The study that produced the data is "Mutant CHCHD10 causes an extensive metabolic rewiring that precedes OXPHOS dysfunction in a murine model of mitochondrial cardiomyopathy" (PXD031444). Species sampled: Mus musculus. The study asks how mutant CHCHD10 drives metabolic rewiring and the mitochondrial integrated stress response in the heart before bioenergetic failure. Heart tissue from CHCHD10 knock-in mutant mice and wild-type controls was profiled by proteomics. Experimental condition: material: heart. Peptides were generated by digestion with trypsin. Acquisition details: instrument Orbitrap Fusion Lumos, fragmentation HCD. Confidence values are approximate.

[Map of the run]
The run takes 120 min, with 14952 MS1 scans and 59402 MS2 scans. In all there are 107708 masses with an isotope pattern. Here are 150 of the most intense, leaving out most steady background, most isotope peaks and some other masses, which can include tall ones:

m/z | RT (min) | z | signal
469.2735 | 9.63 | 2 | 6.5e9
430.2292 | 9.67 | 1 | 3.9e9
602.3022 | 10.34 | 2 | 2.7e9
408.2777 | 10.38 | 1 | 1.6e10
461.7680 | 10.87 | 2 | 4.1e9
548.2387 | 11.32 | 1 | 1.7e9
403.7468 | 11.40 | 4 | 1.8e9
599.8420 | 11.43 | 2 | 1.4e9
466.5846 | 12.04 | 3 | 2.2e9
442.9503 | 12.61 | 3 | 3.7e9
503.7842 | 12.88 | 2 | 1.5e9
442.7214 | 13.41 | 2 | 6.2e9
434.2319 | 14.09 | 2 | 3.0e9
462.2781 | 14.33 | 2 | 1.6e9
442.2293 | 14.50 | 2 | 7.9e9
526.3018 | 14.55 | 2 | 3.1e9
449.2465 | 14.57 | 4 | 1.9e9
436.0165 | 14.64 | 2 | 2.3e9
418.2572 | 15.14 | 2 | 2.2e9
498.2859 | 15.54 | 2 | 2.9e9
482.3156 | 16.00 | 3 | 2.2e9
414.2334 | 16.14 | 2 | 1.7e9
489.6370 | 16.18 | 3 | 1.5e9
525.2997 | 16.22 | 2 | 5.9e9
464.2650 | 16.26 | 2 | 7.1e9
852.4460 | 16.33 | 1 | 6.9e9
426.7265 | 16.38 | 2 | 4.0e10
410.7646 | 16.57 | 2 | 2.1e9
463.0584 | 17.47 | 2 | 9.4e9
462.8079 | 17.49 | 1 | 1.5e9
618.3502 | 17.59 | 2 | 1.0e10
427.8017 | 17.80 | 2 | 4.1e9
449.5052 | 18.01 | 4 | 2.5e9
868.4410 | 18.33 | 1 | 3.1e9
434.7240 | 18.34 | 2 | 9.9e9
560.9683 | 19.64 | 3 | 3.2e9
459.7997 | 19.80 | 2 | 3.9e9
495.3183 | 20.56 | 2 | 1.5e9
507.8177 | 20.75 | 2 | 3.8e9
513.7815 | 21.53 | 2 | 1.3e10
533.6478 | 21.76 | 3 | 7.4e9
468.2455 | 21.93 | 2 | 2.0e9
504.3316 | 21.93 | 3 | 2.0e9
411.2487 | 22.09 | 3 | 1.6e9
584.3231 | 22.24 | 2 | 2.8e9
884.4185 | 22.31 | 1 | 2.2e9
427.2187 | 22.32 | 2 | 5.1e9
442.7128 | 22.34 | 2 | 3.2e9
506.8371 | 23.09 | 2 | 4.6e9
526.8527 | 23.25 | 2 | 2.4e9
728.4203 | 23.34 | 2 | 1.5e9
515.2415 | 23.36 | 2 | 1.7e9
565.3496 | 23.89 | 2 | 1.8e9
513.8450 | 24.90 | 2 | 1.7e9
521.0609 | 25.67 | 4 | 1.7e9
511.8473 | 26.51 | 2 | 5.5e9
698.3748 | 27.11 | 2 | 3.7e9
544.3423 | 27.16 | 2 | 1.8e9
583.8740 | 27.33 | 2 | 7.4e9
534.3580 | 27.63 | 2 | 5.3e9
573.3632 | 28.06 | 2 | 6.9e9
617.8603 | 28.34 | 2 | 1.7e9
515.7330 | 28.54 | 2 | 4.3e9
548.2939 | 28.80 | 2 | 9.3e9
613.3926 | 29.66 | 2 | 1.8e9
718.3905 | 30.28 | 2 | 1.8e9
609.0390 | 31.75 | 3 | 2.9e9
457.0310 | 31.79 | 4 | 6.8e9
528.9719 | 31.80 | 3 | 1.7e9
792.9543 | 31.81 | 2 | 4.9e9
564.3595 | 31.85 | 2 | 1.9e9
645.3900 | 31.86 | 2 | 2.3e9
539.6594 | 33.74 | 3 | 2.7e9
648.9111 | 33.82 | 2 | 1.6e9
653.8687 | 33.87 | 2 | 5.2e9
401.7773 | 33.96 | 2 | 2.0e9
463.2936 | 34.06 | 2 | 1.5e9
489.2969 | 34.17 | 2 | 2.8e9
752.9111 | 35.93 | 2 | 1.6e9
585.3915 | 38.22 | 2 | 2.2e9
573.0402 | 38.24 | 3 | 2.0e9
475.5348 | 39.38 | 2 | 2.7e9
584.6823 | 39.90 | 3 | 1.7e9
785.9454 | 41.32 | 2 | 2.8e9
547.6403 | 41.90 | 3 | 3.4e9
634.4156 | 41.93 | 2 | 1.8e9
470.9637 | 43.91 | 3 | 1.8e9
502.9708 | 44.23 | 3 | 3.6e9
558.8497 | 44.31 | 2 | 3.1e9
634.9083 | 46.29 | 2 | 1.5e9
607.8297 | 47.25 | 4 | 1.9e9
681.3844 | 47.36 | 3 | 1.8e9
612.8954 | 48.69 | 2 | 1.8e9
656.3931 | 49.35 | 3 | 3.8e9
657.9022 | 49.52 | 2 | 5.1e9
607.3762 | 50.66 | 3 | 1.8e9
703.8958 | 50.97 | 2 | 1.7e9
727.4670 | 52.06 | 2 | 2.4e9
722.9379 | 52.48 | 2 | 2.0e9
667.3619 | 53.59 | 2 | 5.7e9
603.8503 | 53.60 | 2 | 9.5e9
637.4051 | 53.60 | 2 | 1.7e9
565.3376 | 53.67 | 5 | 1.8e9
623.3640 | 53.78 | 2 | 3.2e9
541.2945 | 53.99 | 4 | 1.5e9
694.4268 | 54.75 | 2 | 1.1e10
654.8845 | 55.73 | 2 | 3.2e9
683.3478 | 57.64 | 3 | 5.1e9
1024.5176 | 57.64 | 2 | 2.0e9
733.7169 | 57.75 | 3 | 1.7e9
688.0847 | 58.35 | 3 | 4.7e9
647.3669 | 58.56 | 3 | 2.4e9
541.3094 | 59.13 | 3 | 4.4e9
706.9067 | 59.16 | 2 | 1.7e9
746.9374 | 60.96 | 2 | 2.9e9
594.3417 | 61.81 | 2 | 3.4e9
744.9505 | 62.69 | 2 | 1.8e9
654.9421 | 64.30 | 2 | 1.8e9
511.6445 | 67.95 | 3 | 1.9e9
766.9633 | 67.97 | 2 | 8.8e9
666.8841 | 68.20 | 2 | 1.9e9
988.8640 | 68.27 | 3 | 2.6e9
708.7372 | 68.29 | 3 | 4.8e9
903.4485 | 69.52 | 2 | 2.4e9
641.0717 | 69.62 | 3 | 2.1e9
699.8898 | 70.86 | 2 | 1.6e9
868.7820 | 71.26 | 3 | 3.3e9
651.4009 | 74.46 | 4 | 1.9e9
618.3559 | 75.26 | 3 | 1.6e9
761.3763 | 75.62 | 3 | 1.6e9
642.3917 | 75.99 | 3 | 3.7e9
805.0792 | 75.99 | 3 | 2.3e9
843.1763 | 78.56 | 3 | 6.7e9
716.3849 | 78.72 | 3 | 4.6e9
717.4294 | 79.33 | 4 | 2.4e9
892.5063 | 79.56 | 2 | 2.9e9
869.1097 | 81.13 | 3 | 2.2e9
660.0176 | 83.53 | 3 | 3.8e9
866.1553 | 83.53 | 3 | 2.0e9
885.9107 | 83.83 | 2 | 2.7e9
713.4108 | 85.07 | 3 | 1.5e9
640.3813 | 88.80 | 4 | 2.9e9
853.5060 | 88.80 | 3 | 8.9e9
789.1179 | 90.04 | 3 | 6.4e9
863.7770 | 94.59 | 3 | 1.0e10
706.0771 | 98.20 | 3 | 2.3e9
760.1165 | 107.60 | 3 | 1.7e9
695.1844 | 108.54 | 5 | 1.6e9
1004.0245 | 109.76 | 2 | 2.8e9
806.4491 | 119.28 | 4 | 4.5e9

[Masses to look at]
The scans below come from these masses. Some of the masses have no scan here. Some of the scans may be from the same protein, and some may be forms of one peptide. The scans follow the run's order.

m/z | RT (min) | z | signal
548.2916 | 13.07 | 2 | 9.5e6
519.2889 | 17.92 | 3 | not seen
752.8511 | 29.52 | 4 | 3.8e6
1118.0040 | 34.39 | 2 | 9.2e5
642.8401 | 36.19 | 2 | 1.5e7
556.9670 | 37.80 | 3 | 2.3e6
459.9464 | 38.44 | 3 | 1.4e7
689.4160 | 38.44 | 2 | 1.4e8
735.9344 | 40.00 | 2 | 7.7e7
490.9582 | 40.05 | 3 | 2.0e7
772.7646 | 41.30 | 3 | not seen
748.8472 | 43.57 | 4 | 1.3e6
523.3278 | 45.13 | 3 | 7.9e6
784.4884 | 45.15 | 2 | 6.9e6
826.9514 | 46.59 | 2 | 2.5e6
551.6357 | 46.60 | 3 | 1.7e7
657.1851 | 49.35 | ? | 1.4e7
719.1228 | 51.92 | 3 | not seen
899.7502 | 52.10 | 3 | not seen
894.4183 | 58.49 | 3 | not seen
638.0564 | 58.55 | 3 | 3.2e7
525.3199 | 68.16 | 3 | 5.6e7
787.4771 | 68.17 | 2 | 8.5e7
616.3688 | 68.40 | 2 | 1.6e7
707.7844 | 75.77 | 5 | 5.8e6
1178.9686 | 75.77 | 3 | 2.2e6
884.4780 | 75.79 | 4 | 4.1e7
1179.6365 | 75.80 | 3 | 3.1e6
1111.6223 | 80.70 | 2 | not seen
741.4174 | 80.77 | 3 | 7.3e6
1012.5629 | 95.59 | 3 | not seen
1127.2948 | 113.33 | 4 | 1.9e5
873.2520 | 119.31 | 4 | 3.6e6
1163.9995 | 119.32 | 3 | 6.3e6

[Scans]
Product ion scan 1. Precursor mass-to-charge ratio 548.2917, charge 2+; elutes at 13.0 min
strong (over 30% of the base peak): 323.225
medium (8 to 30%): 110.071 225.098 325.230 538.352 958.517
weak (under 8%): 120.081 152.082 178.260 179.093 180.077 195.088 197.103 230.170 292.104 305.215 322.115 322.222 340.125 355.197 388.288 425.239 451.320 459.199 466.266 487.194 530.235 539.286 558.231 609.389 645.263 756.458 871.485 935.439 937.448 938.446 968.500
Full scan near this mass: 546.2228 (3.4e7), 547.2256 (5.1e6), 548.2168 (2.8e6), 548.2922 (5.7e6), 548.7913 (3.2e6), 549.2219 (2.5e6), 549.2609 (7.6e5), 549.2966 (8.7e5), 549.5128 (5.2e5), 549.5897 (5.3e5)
Fragment matches: y(1) = 451.32, y(2) = 538.35, y(3) = 609.39, y(4) = 756.46, y(5) = 871.49, y(6) = 958.52, b(2) = 225.10, b(3) = 340.13, b(4) = 487.19, b(5) = 558.23, b(6) = 645.26, b(3)-18 = 322.12, a(2) = 197.10, a(4) = 459.20, a(5) = 530.24, precursor-18^2 = 539.29, immonium H = 110.07, immonium F = 120.08, whole tag = 305.22
Best match: HSDFASK(tmtpro)
Estimated probability: 0.99
Protein: Vitamin D-binding protein (Gc, P21614)

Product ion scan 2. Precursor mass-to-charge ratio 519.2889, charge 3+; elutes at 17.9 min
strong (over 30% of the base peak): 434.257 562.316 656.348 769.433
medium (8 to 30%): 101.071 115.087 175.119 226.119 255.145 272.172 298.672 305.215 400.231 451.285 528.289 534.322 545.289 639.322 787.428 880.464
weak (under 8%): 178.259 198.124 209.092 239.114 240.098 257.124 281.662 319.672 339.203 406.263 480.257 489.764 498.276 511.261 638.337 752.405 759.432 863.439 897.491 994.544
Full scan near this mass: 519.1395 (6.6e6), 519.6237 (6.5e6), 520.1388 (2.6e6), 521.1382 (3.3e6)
Fragment matches: y(1) = 175.12, y(2) = 272.17, y(3) = 400.23, y(4) = 528.29, y(5) = 656.35, y(6) = 769.43, y(7) = 897.49, y(8) = 994.54, b(1) = 434.26, b(2) = 562.32, b(4) = 787.43, y(2)-17 = 255.15, y(4)-17 = 511.26, y(5)-17 = 639.32, y(6)-17 = 752.41, y(7)-17 = 880.46, b(2)-17 = 545.29, a(1) = 406.26, a(2) = 534.32, a(4) = 759.43, int QP-28 = 198.12, int QP = 226.12, int QQ = 257.12, int PQL = 339.20, immonium Q = 101.07, whole tag = 305.22
Best match: (tmtpro)-EQPQLQQQPR
Estimated probability: 0.99
Protein: Hydroxysteroid dehydrogenase-like protein 2 (Hsdl2, Q2TPA8)

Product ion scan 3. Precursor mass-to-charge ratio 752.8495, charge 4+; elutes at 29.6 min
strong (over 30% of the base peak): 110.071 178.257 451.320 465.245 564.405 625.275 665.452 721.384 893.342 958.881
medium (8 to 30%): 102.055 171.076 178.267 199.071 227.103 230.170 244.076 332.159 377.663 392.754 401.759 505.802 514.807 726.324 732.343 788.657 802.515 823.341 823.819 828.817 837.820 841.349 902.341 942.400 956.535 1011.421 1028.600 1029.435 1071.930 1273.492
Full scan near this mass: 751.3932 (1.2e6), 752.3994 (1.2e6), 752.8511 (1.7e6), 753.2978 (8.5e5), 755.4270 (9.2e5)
Fragment matches: y(1) = 451.32, y(2) = 564.41, y(3) = 665.45, y(4) = 802.52, y(4)^2 = 401.76, y(6) = 1028.60, y(6)^2 = 514.81, b(1) = 465.25, b(2) = 625.28, b(4) = 841.35, b(5) = 942.40, b(6) = 1029.44, b(8) = 1273.49, y(4)-18^2 = 392.75, y(6)-18^2 = 505.80, b(4)-18 = 823.34, b(6)-18 = 1011.42, a(3) = 726.32, int PE = 227.10, immonium E = 102.06, immonium H = 110.07
Best match: (tmtpro)-C(cam)C(cam)ESTSEDC(cam)M(ox)ASELPEHTIK(tmtpro)
Estimated probability: 0.99
Protein: Vitamin D-binding protein (Gc, P21614)

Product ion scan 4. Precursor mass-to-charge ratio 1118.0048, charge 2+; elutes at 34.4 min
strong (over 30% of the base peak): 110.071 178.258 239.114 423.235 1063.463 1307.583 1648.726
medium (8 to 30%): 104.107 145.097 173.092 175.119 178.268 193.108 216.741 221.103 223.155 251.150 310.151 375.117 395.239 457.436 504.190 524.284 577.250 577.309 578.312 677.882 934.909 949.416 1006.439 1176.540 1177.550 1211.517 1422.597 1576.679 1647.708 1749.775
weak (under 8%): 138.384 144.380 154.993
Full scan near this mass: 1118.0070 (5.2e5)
Fragment matches: y(1) = 175.12, y(4) = 577.25, y(8) = 949.42, y(9) = 1006.44, y(10) = 1063.46, y(11) = 1176.54, y(12) = 1307.58, y(13) = 1422.60, b(2) = 173.09, b(4) = 423.24, b(5) = 524.28, y(15)-64 = 1576.68, b(6)-18 = 577.31, a(2) = 145.10, a(4) = 395.24, int HT-18 = 221.10, int IH-28 = 223.16, int HT = 239.11, int IH = 251.15, int HTA = 310.15, immonium H = 110.07, y(11) iso1 = 1177.55
Best match: TAIHTAAM(ox)DMLGGSGVENQC(cam)R
Estimated probability: 0.99
Protein: Hydroxysteroid dehydrogenase-like protein 2 (Hsdl2, Q2TPA8)

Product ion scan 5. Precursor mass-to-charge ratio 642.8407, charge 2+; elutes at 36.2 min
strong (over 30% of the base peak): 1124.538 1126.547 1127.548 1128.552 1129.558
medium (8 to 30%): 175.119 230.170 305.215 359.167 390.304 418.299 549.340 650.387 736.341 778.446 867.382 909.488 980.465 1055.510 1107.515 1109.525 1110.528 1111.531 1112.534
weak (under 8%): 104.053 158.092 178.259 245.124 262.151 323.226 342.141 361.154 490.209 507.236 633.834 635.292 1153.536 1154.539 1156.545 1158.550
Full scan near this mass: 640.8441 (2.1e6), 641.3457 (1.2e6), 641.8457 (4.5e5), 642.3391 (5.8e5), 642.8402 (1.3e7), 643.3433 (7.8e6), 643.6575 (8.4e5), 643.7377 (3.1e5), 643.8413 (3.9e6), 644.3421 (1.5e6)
Fragment matches: y(1) = 175.12, y(2) = 262.15, y(4) = 507.24, y(5) = 635.29, y(6) = 736.34, y(7) = 867.38, b(1) = 418.30, b(2) = 549.34, b(3) = 650.39, b(4) = 778.45, b(5) = 909.49, y(1)-17 = 158.09, y(2)-17 = 245.12, y(3)-17 = 359.17, y(4)-17 = 490.21, a(1) = 390.30, precursor-18^2 = 633.83, int MTQ = 361.15, immonium M = 104.05, whole tag = 305.22
Best match: (tmtpro)-LMTQMNSR
Estimated probability: 0.99
Protein: Hydroxysteroid dehydrogenase-like protein 2 (Hsdl2, Q2TPA8)

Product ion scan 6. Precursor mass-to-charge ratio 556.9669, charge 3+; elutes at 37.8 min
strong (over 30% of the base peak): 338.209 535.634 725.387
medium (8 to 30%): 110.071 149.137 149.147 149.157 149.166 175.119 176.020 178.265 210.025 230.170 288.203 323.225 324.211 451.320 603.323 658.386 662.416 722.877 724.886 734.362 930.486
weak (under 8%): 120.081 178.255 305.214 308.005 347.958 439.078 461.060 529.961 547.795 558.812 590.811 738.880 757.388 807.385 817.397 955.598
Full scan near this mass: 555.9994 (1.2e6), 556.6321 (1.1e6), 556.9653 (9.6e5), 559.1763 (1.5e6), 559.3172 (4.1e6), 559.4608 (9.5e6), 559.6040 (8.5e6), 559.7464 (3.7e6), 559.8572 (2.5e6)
Fragment matches: y(1) = 175.12, y(5) = 603.32, y(6) = 734.36, b(3)^2 = 338.21, b(7)^2 = 590.81, y(7)-64 = 817.40, y(8)-64 = 930.49, b(3)-17 = 658.39, b(10)-18^2 = 738.88, precursor-64^3 = 535.63, whole tag = 305.21
Best match: (tmtpro)-RVDLM(ox)MNVNTR
Estimated probability: 0.90
Other possibilities: (tmtpro)-RVDLMM(ox)NVNTR - 0.05
Protein: Hydroxysteroid dehydrogenase-like protein 2 (Hsdl2, Q2TPA8)

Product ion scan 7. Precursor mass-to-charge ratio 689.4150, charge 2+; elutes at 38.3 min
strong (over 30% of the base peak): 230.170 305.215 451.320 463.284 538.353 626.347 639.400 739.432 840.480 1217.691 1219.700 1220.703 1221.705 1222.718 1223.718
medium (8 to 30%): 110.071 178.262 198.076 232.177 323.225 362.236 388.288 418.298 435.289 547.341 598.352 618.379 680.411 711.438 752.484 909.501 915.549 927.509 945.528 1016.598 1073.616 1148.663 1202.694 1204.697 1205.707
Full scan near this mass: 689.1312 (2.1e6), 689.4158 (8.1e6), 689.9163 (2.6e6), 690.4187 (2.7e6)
Fragment matches: y(1) = 451.32, y(2) = 538.35, y(3) = 639.40, y(4) = 752.48, y(5) = 915.55, y(6) = 1016.60, b(1) = 362.24, b(2) = 463.28, b(3) = 626.35, b(4) = 739.43, b(5) = 840.48, b(6) = 927.51, b(6)-18 = 909.50, a(2) = 435.29, a(3) = 598.35, a(4) = 711.44, precursor-18^2 = 680.41, whole tag = 305.22
Best match: (tmtpro)-GTYLTSK(tmtpro)
Estimated probability: 0.99
Protein: Hydroxysteroid dehydrogenase-like protein 2 (Hsdl2, Q2TPA8)

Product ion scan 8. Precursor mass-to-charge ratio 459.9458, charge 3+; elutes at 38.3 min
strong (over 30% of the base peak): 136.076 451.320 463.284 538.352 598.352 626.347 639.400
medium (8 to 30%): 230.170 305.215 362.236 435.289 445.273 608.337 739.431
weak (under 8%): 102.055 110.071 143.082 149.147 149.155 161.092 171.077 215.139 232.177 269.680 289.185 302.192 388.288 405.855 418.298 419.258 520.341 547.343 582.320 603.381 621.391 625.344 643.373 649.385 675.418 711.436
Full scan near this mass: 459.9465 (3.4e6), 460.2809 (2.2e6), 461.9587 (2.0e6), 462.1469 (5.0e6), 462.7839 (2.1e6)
Same neutral mass as scan 7, at another charge and at about the same time. The peaks in common include scan 7's b(1), b(2), b(3), b(4), y(1), y(2) and y(3).
Fragment matches: y(1) = 451.32, y(2) = 538.35, y(2)^2 = 269.68, y(3) = 639.40, b(1) = 362.24, b(2) = 463.28, b(3) = 626.35, b(4) = 739.43, y(2)-18 = 520.34, y(3)-18 = 621.39, b(2)-18 = 445.27, b(3)-18 = 608.34, a(2) = 435.29, a(3) = 598.35, a(4) = 711.44, int LT = 215.14, immonium Y = 136.08, whole tag = 305.22
Best match: (tmtpro)-GTYLTSK(tmtpro)
Estimated probability: 0.99
Protein: Hydroxysteroid dehydrogenase-like protein 2 (Hsdl2, Q2TPA8)

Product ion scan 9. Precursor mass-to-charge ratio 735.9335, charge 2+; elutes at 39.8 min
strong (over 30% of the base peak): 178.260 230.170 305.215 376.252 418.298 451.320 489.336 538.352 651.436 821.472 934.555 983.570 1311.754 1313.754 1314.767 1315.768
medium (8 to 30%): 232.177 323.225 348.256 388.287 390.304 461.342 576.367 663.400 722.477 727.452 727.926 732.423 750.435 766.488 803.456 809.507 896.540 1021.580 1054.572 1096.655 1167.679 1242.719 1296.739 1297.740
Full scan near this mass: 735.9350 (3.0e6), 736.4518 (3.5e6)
Fragment matches: y(1) = 451.32, y(2) = 538.35, y(3) = 651.44, b(1) = 418.30, a(1) = 390.30, whole tag = 305.22
Best match: (tmtpro)-IC(cam)QNLSK(tmtpro)
Estimated probability: 0.98
Protein: Vitamin D-binding protein (Gc, P21614)
Looks chimeric with: (tmtpro)-AISSSAISK(tmtpro) (2+), giving b(2) = 489.34, b(3) = 576.37, b(4) = 663.40, y(4) = 722.48, b(5) = 750.44, y(5) = 809.51, b(6) = 821.47, y(6) = 896.54, b(7) = 934.56, y(7) = 983.57, b(8) = 1021.58, y(8) = 1096.66

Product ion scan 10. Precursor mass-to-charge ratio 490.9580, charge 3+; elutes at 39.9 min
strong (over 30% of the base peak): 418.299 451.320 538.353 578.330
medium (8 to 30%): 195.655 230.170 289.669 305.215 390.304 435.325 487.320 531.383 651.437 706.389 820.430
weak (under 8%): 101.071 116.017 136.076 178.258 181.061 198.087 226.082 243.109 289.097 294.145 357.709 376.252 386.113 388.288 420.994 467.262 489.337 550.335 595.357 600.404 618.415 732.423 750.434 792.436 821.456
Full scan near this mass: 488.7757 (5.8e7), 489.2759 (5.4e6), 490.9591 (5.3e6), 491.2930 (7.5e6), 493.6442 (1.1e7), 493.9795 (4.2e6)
Same neutral mass as scan 9, in a different charge state and at about the same time. Shared peaks include that scan's b(1), y(1), y(2) and y(3).
Fragment matches: y(1) = 451.32, y(2) = 538.35, y(3) = 651.44, b(1) = 418.30, b(2) = 578.33, b(3) = 706.39, b(4) = 820.43, a(1) = 390.30, a(2) = 550.34, a(4) = 792.44, int QN = 243.11, int C(cam)Q = 289.10, immonium Q = 101.07, whole tag = 305.22
Best match: (tmtpro)-IC(cam)QNLSK(tmtpro)
Estimated probability: 0.99
Protein: Vitamin D-binding protein (Gc, P21614)

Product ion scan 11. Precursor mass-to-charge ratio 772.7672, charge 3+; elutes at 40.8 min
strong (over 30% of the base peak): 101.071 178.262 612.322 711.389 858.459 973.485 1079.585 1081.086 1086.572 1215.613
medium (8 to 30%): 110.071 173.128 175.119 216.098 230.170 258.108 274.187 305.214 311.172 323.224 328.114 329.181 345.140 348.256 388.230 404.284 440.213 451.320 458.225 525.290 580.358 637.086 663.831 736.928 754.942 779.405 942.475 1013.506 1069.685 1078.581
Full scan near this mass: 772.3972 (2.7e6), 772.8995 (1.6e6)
Fragment matches: y(1) = 451.32, y(2) = 580.36, y(4) = 1069.69, b(1) = 404.28, b(4) = 779.41, b(5) = 942.48, b(6) = 1013.51, immonium Q = 101.07, whole tag = 305.21
Best match: (tmtpro)-VC(cam)SQYAAYGK(tmtpro)EK(tmtpro)
Estimated probability: 0.90
Protein: Vitamin D-binding protein (Gc, P21614)

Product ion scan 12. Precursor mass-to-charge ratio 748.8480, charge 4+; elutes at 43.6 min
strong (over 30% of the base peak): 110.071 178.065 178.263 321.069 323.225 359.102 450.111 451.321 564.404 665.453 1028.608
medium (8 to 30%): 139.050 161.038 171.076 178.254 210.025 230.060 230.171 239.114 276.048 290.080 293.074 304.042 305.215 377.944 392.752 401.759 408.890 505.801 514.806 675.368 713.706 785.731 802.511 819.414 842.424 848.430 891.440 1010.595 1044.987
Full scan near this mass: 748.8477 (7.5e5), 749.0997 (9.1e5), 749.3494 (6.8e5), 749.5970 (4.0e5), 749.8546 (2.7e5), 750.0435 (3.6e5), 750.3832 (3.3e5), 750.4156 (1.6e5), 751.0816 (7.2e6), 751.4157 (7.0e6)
Against scan 3, the neutral mass is about 16.01 Da lighter. Shared peaks include scan 3's y(1), y(2), y(3), y(4), y(4)^2, y(6) and y(6)^2.
Fragment matches: y(1) = 451.32, y(2) = 564.40, y(3) = 665.45, y(4) = 802.51, y(4)^2 = 401.76, y(6) = 1028.61, y(6)^2 = 514.81, y(4)-18^2 = 392.75, y(6)-18 = 1010.60, y(6)-18^2 = 505.80, immonium H = 110.07, whole tag = 305.22
Best match: (tmtpro)-C(cam)C(cam)ESTSEDC(cam)MASELPEHTIK(tmtpro)
Estimated probability: 0.90
Protein: Vitamin D-binding protein (Gc, P21614)

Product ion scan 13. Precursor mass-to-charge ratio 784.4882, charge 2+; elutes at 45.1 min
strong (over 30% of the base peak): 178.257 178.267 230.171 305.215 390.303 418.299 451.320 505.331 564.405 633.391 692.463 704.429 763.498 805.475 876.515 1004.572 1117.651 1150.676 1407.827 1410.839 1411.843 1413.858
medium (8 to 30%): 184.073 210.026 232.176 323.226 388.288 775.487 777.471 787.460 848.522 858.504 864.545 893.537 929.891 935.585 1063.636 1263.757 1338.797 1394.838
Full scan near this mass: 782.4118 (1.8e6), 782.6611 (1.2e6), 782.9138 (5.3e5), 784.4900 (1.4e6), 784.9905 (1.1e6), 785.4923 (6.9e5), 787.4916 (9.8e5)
Fragment matches: y(1) = 451.32, y(2) = 564.41, y(3) = 692.46, y(4) = 763.50, y(5) = 864.55, y(6) = 935.59, y(7) = 1063.64, y(8) = 1150.68, b(1) = 418.30, b(2) = 505.33, b(3) = 633.39, b(4) = 704.43, b(5) = 805.48, b(6) = 876.52, b(7) = 1004.57, b(8) = 1117.65, b(5)-18 = 787.46, b(6)-18 = 858.50, a(1) = 390.30, a(6) = 848.52, precursor-18^2 = 775.49, whole tag = 305.22
Best match: (tmtpro)-ISQATAQIK(tmtpro)
Estimated probability: 0.99
Protein: Syntaxin-12 (Stx12, Q9ER00)

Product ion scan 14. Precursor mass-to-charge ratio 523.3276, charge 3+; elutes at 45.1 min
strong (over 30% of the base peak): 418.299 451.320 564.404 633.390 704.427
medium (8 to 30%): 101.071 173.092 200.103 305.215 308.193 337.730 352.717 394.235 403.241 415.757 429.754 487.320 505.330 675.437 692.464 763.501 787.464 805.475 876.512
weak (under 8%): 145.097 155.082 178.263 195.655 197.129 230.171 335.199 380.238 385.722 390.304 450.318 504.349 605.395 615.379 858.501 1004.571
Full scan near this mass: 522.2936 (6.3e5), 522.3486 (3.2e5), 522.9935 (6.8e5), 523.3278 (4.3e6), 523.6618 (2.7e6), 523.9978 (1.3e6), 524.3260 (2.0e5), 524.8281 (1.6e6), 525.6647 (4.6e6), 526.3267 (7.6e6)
Same neutral mass as scan 13, at another charge and at about the same time. Shared peaks include that scan's b(4), b(5), b(6), b(7), y(1), y(2), y(3) and y(4).
Fragment matches: y(1) = 451.32, y(2) = 564.40, y(3) = 692.46, y(4) = 763.50, b(1) = 418.30, b(2) = 505.33, b(3) = 633.39, b(4) = 704.43, b(5) = 805.48, b(6) = 876.51, b(7) = 1004.57, y(3)-17 = 675.44, b(2)-18 = 487.32, b(3)-18 = 615.38, b(5)-18 = 787.46, b(6)-18 = 858.50, a(1) = 390.30, a(3) = 605.40, int AT-28 = 145.10, int AT-18 = 155.08, int AT = 173.09, int QA = 200.10, immonium Q = 101.07, whole tag = 305.22
Best match: (tmtpro)-ISQATAQIK(tmtpro)
Estimated probability: 0.99
Protein: Syntaxin-12 (Stx12, Q9ER00)

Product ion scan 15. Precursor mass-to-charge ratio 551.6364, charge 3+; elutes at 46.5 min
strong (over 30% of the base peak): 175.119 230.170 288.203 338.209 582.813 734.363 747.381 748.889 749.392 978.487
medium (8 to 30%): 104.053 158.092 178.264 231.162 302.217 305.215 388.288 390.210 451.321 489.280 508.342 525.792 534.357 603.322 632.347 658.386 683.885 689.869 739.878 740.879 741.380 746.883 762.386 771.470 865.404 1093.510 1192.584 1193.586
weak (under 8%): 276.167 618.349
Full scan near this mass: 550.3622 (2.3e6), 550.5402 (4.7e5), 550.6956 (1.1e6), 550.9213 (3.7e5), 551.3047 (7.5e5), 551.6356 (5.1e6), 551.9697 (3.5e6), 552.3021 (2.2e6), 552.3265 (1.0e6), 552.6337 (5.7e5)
Against scan 6, this peptide measures about 15.99 Da lighter. Shared peaks include scan 6's b(3)^2, y(1), y(5) and y(6). Shifted by that mass, divided by the ion's charge: scan 6's b(7)^2 to 582.81.
Fragment matches: y(1) = 175.12, y(2) = 276.17, y(3) = 390.21, y(4) = 489.28, y(5) = 603.32, y(6) = 734.36, y(7) = 865.40, y(8) = 978.49, y(9) = 1093.51, y(10) = 1192.58, b(1)^2 = 231.16, b(3)^2 = 338.21, b(6)^2 = 525.79, b(7)^2 = 582.81, b(8)^2 = 632.35, y(1)-17 = 158.09, b(3)-17 = 658.39, b(4)-17 = 771.47, immonium M = 104.05, whole tag = 305.22, y(10) iso1 = 1193.59
Best match: (tmtpro)-RVDLMMNVNTR
Estimated probability: 0.99
Protein: Hydroxysteroid dehydrogenase-like protein 2 (Hsdl2, Q2TPA8)

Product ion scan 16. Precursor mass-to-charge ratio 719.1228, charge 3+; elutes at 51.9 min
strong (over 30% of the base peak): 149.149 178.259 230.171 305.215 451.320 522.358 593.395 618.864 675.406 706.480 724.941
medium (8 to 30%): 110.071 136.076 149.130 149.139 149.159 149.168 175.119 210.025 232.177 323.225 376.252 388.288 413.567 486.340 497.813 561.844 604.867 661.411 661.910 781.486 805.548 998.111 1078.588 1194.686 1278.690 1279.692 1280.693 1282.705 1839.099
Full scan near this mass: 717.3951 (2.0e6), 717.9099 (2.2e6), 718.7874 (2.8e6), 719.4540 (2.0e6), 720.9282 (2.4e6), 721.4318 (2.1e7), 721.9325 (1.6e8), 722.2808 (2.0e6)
Fragment matches: y(1) = 451.32, y(2) = 522.36, y(3) = 593.40, y(4) = 706.48, y(5) = 805.55, b(1) = 376.25, b(4)^2 = 497.81, b(6)^2 = 561.84, b(7)^2 = 618.86, b(8)^2 = 675.41, b(9)^2 = 724.94, b(10)^2 = 781.49, whole tag = 305.22
Best match: (tmtpro)-AAK(tmtpro)DGANIVIAAK(tmtpro) via the M+1 peak
Estimated probability: 0.99
Protein: Hydroxysteroid dehydrogenase-like protein 2 (Hsdl2, Q2TPA8)

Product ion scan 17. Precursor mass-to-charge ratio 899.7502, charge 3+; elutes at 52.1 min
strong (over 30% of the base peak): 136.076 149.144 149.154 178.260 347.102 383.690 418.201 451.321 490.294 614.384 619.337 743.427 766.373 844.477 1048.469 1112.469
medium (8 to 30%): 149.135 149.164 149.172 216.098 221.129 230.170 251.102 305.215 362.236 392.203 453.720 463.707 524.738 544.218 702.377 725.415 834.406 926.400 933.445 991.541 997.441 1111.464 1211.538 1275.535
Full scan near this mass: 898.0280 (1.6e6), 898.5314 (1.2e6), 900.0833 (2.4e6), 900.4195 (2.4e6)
Fragment matches: y(1) = 451.32, y(2) = 614.38, y(3) = 743.43, y(4) = 844.48, y(5) = 991.54, b(1) = 362.24, b(2) = 490.29, b(3) = 619.34, b(4) = 766.37, b(5) = 926.40, b(6) = 997.44, b(7) = 1112.47, b(8) = 1275.54, y(3)-18 = 725.42, b(4)-64 = 702.38, b(6)-64 = 933.45, b(7)-64 = 1048.47, b(8)-64 = 1211.54, int NT = 216.10, int YS = 251.10, int C(cam)AD = 347.10, immonium Y = 136.08, whole tag = 305.22
Best match: (tmtpro)-GQEM(ox)C(cam)ADYSENTFTEYK(tmtpro)
Estimated probability: 0.99
Protein: Vitamin D-binding protein (Gc, P21614)

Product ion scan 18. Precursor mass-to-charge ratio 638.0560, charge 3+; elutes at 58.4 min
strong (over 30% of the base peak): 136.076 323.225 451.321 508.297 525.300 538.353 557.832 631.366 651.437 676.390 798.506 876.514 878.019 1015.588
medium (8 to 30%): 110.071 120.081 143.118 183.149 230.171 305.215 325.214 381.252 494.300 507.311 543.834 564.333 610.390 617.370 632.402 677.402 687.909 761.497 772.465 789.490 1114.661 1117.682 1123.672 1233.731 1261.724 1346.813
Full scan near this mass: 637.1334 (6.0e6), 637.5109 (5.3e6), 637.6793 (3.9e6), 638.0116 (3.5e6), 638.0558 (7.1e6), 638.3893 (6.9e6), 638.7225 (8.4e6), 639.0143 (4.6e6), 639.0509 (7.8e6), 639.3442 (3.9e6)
Fragment matches: y(1) = 451.32, y(2) = 538.35, y(3) = 651.44, y(4) = 798.51, y(7) = 1123.67, b(4) = 789.49, b(6) = 1015.59, b(6)^2 = 508.30, b(7) = 1114.66, b(7)^2 = 557.83, b(8) = 1261.72, b(8)^2 = 631.37, b(9)^2 = 687.91, b(4)-17 = 772.47, a(4) = 761.50, a(8) = 1233.73, immonium F = 120.08, whole tag = 305.22
Best match: (tmtpro)-RTQVPEVFLSK(tmtpro)
Estimated probability: 0.99
Protein: Vitamin D-binding protein (Gc, P21614)

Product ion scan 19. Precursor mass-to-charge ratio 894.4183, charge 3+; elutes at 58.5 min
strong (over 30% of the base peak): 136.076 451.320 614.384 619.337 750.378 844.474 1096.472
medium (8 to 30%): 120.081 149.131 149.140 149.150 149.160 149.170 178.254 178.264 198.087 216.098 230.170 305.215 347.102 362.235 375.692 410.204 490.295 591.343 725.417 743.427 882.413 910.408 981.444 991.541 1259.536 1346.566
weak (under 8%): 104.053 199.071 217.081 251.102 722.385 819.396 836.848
Against scan 17, the neutral mass is about 16.00 Da lighter. The peaks in common include that scan's b(1), b(2), b(3), y(1), y(2), y(3), y(4) and y(5). Moved by the same mass: scan 17's b(4) to 750.38, b(5) to 910.41, b(6) to 981.44, b(7) to 1096.47, b(8) to 1259.54.
Fragment matches: y(1) = 451.32, y(2) = 614.38, y(3) = 743.43, y(4) = 844.47, y(5) = 991.54, b(1) = 362.24, b(2) = 490.30, b(3) = 619.34, b(4) = 750.38, b(5) = 910.41, b(6) = 981.44, b(7) = 1096.47, b(8) = 1259.54, b(9) = 1346.57, y(3)-18 = 725.42, a(3) = 591.34, a(4) = 722.39, a(5) = 882.41, int NT-18 = 198.09, int SE-18 = 199.07, int NT = 216.10, int SE = 217.08, int YS = 251.10, int C(cam)AD = 347.10, immonium M = 104.05, immonium F = 120.08, immonium Y = 136.08, whole tag = 305.22
Best match: (tmtpro)-GQEMC(cam)ADYSENTFTEYK(tmtpro)
Estimated probability: 0.99
Protein: Vitamin D-binding protein (Gc, P21614)

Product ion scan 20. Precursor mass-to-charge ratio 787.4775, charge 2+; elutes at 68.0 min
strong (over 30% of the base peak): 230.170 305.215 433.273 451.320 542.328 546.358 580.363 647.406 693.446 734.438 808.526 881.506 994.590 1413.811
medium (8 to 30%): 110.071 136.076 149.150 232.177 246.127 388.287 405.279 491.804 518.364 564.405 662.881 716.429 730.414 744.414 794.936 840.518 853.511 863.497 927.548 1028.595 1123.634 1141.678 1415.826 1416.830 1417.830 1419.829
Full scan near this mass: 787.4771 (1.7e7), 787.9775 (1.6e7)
Fragment matches: y(1) = 451.32, y(2) = 580.36, y(3) = 693.45, y(4) = 840.52, y(5) = 927.55, y(6) = 1028.60, y(7) = 1141.68, b(1) = 433.27, b(2) = 546.36, b(3) = 647.41, b(4) = 734.44, b(5) = 881.51, b(6) = 994.59, b(7) = 1123.63, b(4)-18 = 716.43, b(5)-18 = 863.50, a(1) = 405.28, a(2) = 518.36, a(5) = 853.51, whole tag = 305.22
Best match: (tmtpro)-QLTSFIEK(tmtpro)
Estimated probability: 0.99
Protein: Vitamin D-binding protein (Gc, P21614)

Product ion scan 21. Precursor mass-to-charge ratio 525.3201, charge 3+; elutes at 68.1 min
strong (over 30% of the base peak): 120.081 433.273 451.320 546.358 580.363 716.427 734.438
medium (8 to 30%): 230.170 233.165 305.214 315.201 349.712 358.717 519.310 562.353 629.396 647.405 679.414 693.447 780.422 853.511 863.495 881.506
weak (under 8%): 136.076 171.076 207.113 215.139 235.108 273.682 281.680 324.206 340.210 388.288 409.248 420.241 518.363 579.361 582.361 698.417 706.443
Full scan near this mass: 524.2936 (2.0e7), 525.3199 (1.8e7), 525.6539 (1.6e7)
Same neutral mass as scan 20, in a different charge state and at about the same time. Shared peaks include that scan's b(1), b(2), b(3), b(4), b(5), y(1), y(2) and y(3).
Fragment matches: y(1) = 451.32, y(2) = 580.36, y(3) = 693.45, b(1) = 433.27, b(2) = 546.36, b(3) = 647.41, b(4) = 734.44, b(5) = 881.51, y(2)-18 = 562.35, y(2)-18^2 = 281.68, b(3)-18 = 629.40, b(4)-18 = 716.43, b(5)-18 = 863.50, a(2) = 518.36, a(4) = 706.44, a(5) = 853.51, int SF-28 = 207.11, int LT = 215.14, int SF = 235.11, immonium F = 120.08, whole tag = 305.21
Best match: (tmtpro)-QLTSFIEK(tmtpro)
Estimated probability: 0.99
Protein: Vitamin D-binding protein (Gc, P21614)

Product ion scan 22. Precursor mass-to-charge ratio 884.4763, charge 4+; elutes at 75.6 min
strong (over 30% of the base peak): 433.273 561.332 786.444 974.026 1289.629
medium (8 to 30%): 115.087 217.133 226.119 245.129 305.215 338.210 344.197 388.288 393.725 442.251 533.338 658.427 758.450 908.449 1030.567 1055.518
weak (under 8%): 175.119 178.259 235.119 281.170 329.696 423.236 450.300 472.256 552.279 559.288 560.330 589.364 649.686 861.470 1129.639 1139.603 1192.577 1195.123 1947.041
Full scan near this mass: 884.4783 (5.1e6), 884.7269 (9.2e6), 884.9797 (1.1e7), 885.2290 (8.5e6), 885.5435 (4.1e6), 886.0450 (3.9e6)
Fragment matches: y(1) = 175.12, y(3) = 423.24, y(4) = 552.28, y(8) = 908.45, y(9) = 1055.52, y(10) = 1192.58, y(11) = 1289.63, y(12)^2 = 861.47, y(14) = 1947.04, y(14)^2 = 974.03, y(14)^3 = 649.69, y(17)^2 = 1139.60, b(1) = 433.27, b(2) = 561.33, b(4) = 786.44, b(6) = 1030.57, b(7) = 1129.64, y(18)-17^2 = 1195.12, a(2) = 533.34, a(4) = 758.45, int PF-28 = 217.13, int QP = 226.12, int PH = 235.12, int PF = 245.13, int PFV = 344.20, int QPFV = 472.26, int PFVQS = 559.29, whole tag = 305.22
Best match: (tmtpro)-QQPQPFVQSMLPQK(tmtpro)PHFGAVEETFR
Estimated probability: 0.99
Protein: Hydroxysteroid dehydrogenase-like protein 2 (Hsdl2, Q2TPA8)

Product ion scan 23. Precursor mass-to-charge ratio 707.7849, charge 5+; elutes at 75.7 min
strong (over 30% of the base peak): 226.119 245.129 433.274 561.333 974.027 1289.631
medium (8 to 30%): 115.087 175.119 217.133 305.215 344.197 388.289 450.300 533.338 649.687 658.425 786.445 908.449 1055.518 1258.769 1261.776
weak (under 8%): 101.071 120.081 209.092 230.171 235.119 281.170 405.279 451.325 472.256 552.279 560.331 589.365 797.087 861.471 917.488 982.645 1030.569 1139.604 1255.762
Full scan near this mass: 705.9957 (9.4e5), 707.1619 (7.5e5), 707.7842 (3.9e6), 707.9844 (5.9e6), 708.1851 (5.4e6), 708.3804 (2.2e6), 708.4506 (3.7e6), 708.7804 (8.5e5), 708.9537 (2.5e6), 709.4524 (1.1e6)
Same neutral mass as scan 22, in a different charge state and at about the same time. The peaks in common include that scan's y(4), y(8), y(9), y(11), y(12)^2, y(14)^2, y(14)^3 and y(17)^2.
Fragment matches: y(1) = 175.12, y(4) = 552.28, y(8) = 908.45, y(9) = 1055.52, y(11) = 1289.63, y(12)^2 = 861.47, y(14)^2 = 974.03, y(14)^3 = 649.69, y(17)^2 = 1139.60, b(1) = 433.27, b(2) = 561.33, b(4) = 786.45, b(6) = 1030.57, a(1) = 405.28, a(2) = 533.34, int PF-28 = 217.13, int QP = 226.12, int PH = 235.12, int PF = 245.13, int PFV = 344.20, int QPFV = 472.26, int PQK(tmtpro) = 658.43, immonium Q = 101.07, immonium F = 120.08, whole tag = 305.22
Best match: (tmtpro)-QQPQPFVQSMLPQK(tmtpro)PHFGAVEETFR
Estimated probability: 0.99
Protein: Hydroxysteroid dehydrogenase-like protein 2 (Hsdl2, Q2TPA8)

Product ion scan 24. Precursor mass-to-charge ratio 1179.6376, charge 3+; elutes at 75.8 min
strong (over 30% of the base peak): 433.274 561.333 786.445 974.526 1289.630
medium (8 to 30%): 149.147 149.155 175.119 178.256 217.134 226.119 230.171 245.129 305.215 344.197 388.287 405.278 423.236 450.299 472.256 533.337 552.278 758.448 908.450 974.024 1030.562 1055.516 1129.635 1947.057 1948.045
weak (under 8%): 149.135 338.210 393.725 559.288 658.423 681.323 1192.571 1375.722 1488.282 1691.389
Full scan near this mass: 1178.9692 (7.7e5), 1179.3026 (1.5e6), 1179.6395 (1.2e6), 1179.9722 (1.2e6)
Fragment matches: y(1) = 175.12, y(3) = 423.24, y(4) = 552.28, y(5) = 681.32, y(8) = 908.45, y(9) = 1055.52, y(10) = 1192.57, y(11) = 1289.63, y(14) = 1947.06, y(14)^2 = 974.02, b(1) = 433.27, b(2) = 561.33, b(4) = 786.45, b(6) = 1030.56, b(7) = 1129.64, a(1) = 405.28, a(2) = 533.34, a(4) = 758.45, int PF-28 = 217.13, int QP = 226.12, int PF = 245.13, int PFV = 344.20, int QPFV = 472.26, int PFVQS = 559.29, int PQK(tmtpro) = 658.42, whole tag = 305.22, y(14)^2 iso1 = 974.53, y(14) iso1 = 1948.05
Best match: (tmtpro)-QQPQPFVQSMLPQK(tmtpro)PHFGAVEETFR via the M+2 peak
Estimated probability: 0.90
Protein: Hydroxysteroid dehydrogenase-like protein 2 (Hsdl2, Q2TPA8)

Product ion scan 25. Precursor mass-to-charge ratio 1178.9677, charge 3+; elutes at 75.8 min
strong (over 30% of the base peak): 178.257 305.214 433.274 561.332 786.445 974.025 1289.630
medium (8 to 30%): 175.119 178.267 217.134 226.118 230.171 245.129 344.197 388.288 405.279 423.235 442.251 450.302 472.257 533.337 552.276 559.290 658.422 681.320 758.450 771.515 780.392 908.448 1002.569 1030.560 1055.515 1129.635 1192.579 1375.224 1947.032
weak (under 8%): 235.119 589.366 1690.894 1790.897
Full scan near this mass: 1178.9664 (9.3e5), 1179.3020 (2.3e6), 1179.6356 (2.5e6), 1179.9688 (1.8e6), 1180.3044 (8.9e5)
The same neutral mass as scan 22, at another charge and at about the same time. Recurring here: that scan's y(3), y(4), y(8), y(9), y(10), y(11), y(14) and y(14)^2.
Fragment matches: y(1) = 175.12, y(3) = 423.24, y(4) = 552.28, y(5) = 681.32, y(6) = 780.39, y(8) = 908.45, y(9) = 1055.52, y(10) = 1192.58, y(11) = 1289.63, y(14) = 1947.03, y(14)^2 = 974.03, y(21)^2 = 1375.22, b(1) = 433.27, b(2) = 561.33, b(4) = 786.45, b(6) = 1030.56, b(7) = 1129.64, a(1) = 405.28, a(2) = 533.34, a(4) = 758.45, a(6) = 1002.57, int PF-28 = 217.13, int QP = 226.12, int PH = 235.12, int PF = 245.13, int PFV = 344.20, int QPFV = 472.26, int PFVQS = 559.29, int PQK(tmtpro) = 658.42, whole tag = 305.21
Best match: (tmtpro)-QQPQPFVQSMLPQK(tmtpro)PHFGAVEETFR
Estimated probability: 0.99
Protein: Hydroxysteroid dehydrogenase-like protein 2 (Hsdl2, Q2TPA8)

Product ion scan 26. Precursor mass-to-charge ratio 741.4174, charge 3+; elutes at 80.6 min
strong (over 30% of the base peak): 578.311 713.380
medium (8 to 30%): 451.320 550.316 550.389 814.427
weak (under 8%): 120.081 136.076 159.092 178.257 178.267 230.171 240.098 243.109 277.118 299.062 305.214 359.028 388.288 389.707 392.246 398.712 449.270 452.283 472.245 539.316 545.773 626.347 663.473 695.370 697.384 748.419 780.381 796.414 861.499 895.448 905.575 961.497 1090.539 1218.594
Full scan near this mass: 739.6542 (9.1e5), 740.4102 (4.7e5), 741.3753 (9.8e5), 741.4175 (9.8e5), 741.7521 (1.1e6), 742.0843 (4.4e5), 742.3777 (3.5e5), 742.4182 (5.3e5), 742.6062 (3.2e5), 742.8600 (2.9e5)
Fragment matches: y(1) = 451.32, y(2) = 550.39, y(3) = 663.47, y(5) = 905.58, b(1) = 452.28, b(2) = 539.32, b(3) = 626.35, b(4) = 713.38, b(5) = 814.43, b(6) = 961.50, b(7) = 1090.54, b(8) = 1218.59, b(4)-18 = 695.37, b(5)-18 = 796.41, int NQ = 243.11, int FE = 277.12, immonium F = 120.08, whole tag = 305.21
Best match: (tmtpro)-FSSSTFEQVNQLVK(tmtpro)
Estimated probability: 0.99
Protein: Vitamin D-binding protein (Gc, P21614)

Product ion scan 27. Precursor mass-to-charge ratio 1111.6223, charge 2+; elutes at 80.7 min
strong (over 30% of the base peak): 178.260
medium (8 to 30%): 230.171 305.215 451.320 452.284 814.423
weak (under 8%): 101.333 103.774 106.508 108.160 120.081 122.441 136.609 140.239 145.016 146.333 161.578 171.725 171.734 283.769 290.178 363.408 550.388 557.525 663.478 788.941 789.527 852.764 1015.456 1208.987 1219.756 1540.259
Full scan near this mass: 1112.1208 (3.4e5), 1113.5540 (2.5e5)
Same neutral mass as scan 26, in a different charge state and at about the same time. Recurring here: scan 26's b(1), b(5), y(1), y(2) and y(3).
Fragment matches: y(1) = 451.32, y(2) = 550.39, y(3) = 663.48, b(1) = 452.28, b(5) = 814.42, immonium F = 120.08, whole tag = 305.22
Best match: (tmtpro)-FSSSTFEQVNQLVK(tmtpro)
Estimated probability: 0.90
Protein: Vitamin D-binding protein (Gc, P21614)

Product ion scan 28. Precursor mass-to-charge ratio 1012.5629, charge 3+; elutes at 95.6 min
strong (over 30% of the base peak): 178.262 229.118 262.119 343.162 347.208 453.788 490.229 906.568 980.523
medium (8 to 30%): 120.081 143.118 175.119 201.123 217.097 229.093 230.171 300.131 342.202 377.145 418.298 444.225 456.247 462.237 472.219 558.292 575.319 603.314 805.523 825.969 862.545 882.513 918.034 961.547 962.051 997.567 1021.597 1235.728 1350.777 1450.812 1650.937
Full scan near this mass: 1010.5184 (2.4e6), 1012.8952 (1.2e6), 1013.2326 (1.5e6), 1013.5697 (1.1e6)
Fragment matches: y(1) = 175.12, y(4) = 805.52, y(5) = 906.57, y(5)^2 = 453.79, y(6) = 1021.60, y(8) = 1235.73, y(10) = 1450.81, y(12) = 1650.94, y(12)^2 = 825.97, y(13)^2 = 882.51, y(14)^2 = 918.03, y(15)^2 = 961.55, b(3) = 262.12, b(5) = 490.23, b(6) = 603.31, b(5)-18 = 472.22, a(5) = 462.24, a(6) = 575.32, int IS = 201.12, int NN = 229.09, int ID = 229.12, int NNA = 300.13, int IDI = 342.20, int GGID = 343.16, immonium F = 120.08, y(15)^2 iso1 = 962.05
Best match: FGGIDILVNNASAISLTNTLDTPTK(tmtpro)R
Estimated probability: 0.99
Protein: Hydroxysteroid dehydrogenase-like protein 2 (Hsdl2, Q2TPA8)

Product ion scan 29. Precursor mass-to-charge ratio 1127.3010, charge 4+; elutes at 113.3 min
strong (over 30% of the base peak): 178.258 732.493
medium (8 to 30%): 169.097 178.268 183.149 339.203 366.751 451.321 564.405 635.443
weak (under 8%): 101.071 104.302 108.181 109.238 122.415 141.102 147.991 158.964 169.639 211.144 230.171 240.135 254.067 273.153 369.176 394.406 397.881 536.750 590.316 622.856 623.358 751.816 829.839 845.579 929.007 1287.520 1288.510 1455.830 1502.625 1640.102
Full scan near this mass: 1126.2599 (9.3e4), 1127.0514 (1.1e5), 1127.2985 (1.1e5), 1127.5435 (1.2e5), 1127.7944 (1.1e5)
Fragment matches: y(1) = 451.32, y(2) = 564.41, y(3) = 635.44, y(4) = 732.49, y(4)^2 = 366.75, y(5) = 845.58, b(9) = 1502.63, int PAA = 240.14, int PLQ = 339.20, int PAAE = 369.18, immonium Q = 101.07
Best match: (tmtpro)-FEEC(cam)C(cam)QENTPMNIFMC(cam)TYFM(ox)PAAEPLQLPAIK(tmtpro) via the M+1 peak
Estimated probability: 0.20
Other possibilities: (tmtpro)-FEEC(cam)C(cam)QENTPM(ox)NIFMC(cam)TYFMPAAEPLQLPAIK(tmtpro) via the M+1 peak - 0.15; (tmtpro)-FEEC(cam)C(cam)QENTPMNIFM(ox)C(cam)TYFMPAAEPLQLPAIK(tmtpro) via the M+1 peak - 0.15
Protein: Vitamin D-binding protein (Gc, P21614), if the peptide is right

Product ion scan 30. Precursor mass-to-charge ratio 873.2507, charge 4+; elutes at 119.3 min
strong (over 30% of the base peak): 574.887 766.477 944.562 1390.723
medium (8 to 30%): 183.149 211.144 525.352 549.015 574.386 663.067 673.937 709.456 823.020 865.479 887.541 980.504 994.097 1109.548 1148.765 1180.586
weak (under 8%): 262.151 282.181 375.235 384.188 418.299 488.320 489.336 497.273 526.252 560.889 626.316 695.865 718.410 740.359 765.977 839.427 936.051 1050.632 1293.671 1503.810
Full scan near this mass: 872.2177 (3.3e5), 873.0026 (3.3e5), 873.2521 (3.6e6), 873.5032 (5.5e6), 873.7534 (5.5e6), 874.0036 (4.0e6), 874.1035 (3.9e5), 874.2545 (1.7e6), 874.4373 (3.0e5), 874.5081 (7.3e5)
Fragment matches: y(2) = 262.15, y(3) = 375.24, y(4) = 488.32, y(6) = 718.41, y(7) = 865.48, y(8) = 980.50, y(9) = 1109.55, y(10) = 1180.59, y(11) = 1293.67, y(12) = 1390.72, y(12)^2 = 695.87, y(13) = 1503.81, b(1) = 418.30, b(2) = 489.34, b(4)^2 = 525.35, b(5) = 1148.77, b(5)^2 = 574.89, b(7)^2 = 673.94, b(8)^2 = 709.46, b(9)^2 = 766.48, b(10)^2 = 823.02, b(11)^2 = 887.54, b(12)^2 = 944.56, b(13)^2 = 994.10, b(14)^2 = 1050.63, b(12)-17^2 = 936.05, int LP-28 = 183.15, int LP = 211.14, int PLA = 282.18, int PTAN = 384.19, int PTANL = 497.27, int PLAED = 526.25, int PTANLE = 626.32
Best match: (tmtpro)-LAQK(tmtpro)VPTANLENVLPLAEDFTEILSR
Estimated probability: 0.99
Protein: Vitamin D-binding protein (Gc, P21614)

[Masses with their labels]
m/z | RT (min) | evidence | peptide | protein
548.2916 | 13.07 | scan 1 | HSDFASK(tmtpro) | Gc
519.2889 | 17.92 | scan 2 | (tmtpro)-EQPQLQQQPR | Hsdl2
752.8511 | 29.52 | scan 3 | (tmtpro)-C(cam)C(cam)ESTSEDC(cam)M(ox)ASELPEHTIK(tmtpro) | Gc
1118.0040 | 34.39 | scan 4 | TAIHTAAM(ox)DMLGGSGVENQC(cam)R | Hsdl2
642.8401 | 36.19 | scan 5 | (tmtpro)-LMTQMNSR | Hsdl2
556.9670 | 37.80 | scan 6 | (tmtpro)-RVDLM(ox)MNVNTR (site uncertain) | Hsdl2
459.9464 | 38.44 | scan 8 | (tmtpro)-GTYLTSK(tmtpro) | Hsdl2
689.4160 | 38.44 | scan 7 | (tmtpro)-GTYLTSK(tmtpro) | Hsdl2
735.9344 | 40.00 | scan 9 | (tmtpro)-IC(cam)QNLSK(tmtpro) | Gc
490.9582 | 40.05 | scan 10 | (tmtpro)-IC(cam)QNLSK(tmtpro) | Gc
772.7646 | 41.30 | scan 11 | (tmtpro)-VC(cam)SQYAAYGK(tmtpro)EK(tmtpro) | Gc
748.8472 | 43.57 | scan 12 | (tmtpro)-C(cam)C(cam)ESTSEDC(cam)MASELPEHTIK(tmtpro) | Gc
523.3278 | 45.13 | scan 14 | (tmtpro)-ISQATAQIK(tmtpro) | Stx12
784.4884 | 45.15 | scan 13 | (tmtpro)-ISQATAQIK(tmtpro) | Stx12
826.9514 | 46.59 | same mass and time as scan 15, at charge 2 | (tmtpro)-RVDLMMNVNTR | Hsdl2
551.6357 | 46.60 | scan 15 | (tmtpro)-RVDLMMNVNTR | Hsdl2
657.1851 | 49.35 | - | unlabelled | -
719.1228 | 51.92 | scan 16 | (tmtpro)-AAK(tmtpro)DGANIVIAAK(tmtpro) via the M+1 peak | Hsdl2
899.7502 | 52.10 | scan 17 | (tmtpro)-GQEM(ox)C(cam)ADYSENTFTEYK(tmtpro) | Gc
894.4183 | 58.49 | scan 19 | (tmtpro)-GQEMC(cam)ADYSENTFTEYK(tmtpro) | Gc
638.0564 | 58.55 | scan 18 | (tmtpro)-RTQVPEVFLSK(tmtpro) | Gc
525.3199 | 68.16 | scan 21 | (tmtpro)-QLTSFIEK(tmtpro) | Gc
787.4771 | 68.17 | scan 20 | (tmtpro)-QLTSFIEK(tmtpro) | Gc
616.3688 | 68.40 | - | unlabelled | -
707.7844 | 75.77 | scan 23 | (tmtpro)-QQPQPFVQSMLPQK(tmtpro)PHFGAVEETFR | Hsdl2
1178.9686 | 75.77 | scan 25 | (tmtpro)-QQPQPFVQSMLPQK(tmtpro)PHFGAVEETFR | Hsdl2
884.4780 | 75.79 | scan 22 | (tmtpro)-QQPQPFVQSMLPQK(tmtpro)PHFGAVEETFR | Hsdl2
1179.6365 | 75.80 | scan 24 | (tmtpro)-QQPQPFVQSMLPQK(tmtpro)PHFGAVEETFR via the M+2 peak | Hsdl2
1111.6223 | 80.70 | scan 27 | (tmtpro)-FSSSTFEQVNQLVK(tmtpro) | Gc
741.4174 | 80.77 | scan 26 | (tmtpro)-FSSSTFEQVNQLVK(tmtpro) | Gc
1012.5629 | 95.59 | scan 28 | FGGIDILVNNASAISLTNTLDTPTK(tmtpro)R | Hsdl2
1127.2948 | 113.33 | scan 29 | (tmtpro)-FEEC(cam)C(cam)QENTPMNIFMC(cam)TYFM(ox)PAAEPLQLPAIK(tmtpro) via the M+1 peak (only a guess) | Gc, if the peptide is right
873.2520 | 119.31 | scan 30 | (tmtpro)-LAQK(tmtpro)VPTANLENVLPLAEDFTEILSR | Gc
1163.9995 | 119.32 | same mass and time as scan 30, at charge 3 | (tmtpro)-LAQK(tmtpro)VPTANLENVLPLAEDFTEILSR | Gc

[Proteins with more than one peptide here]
- Scans 1, 3, 9, 10, 11, 12, 17, 18, 19, 20, 21, 26, 27 and 30: 9 peptides of Vitamin D-binding protein (Gc, P21614). These scans cover residues 52-65, 219-230, 239-291, 353-363, 395-419 and 445-451 of its 476 residues. Scan 29 may belong here too.
- Scans 2, 4, 5, 6, 7, 8, 15, 16, 22, 23, 24, 25 and 28: 8 peptides of Hydroxysteroid dehydrogenase-like protein 2 (Hsdl2, Q2TPA8). These scans cover residues 30-42, 92-134, 199-219, 351-360, 363-387 and 482-489 of its 490 residues.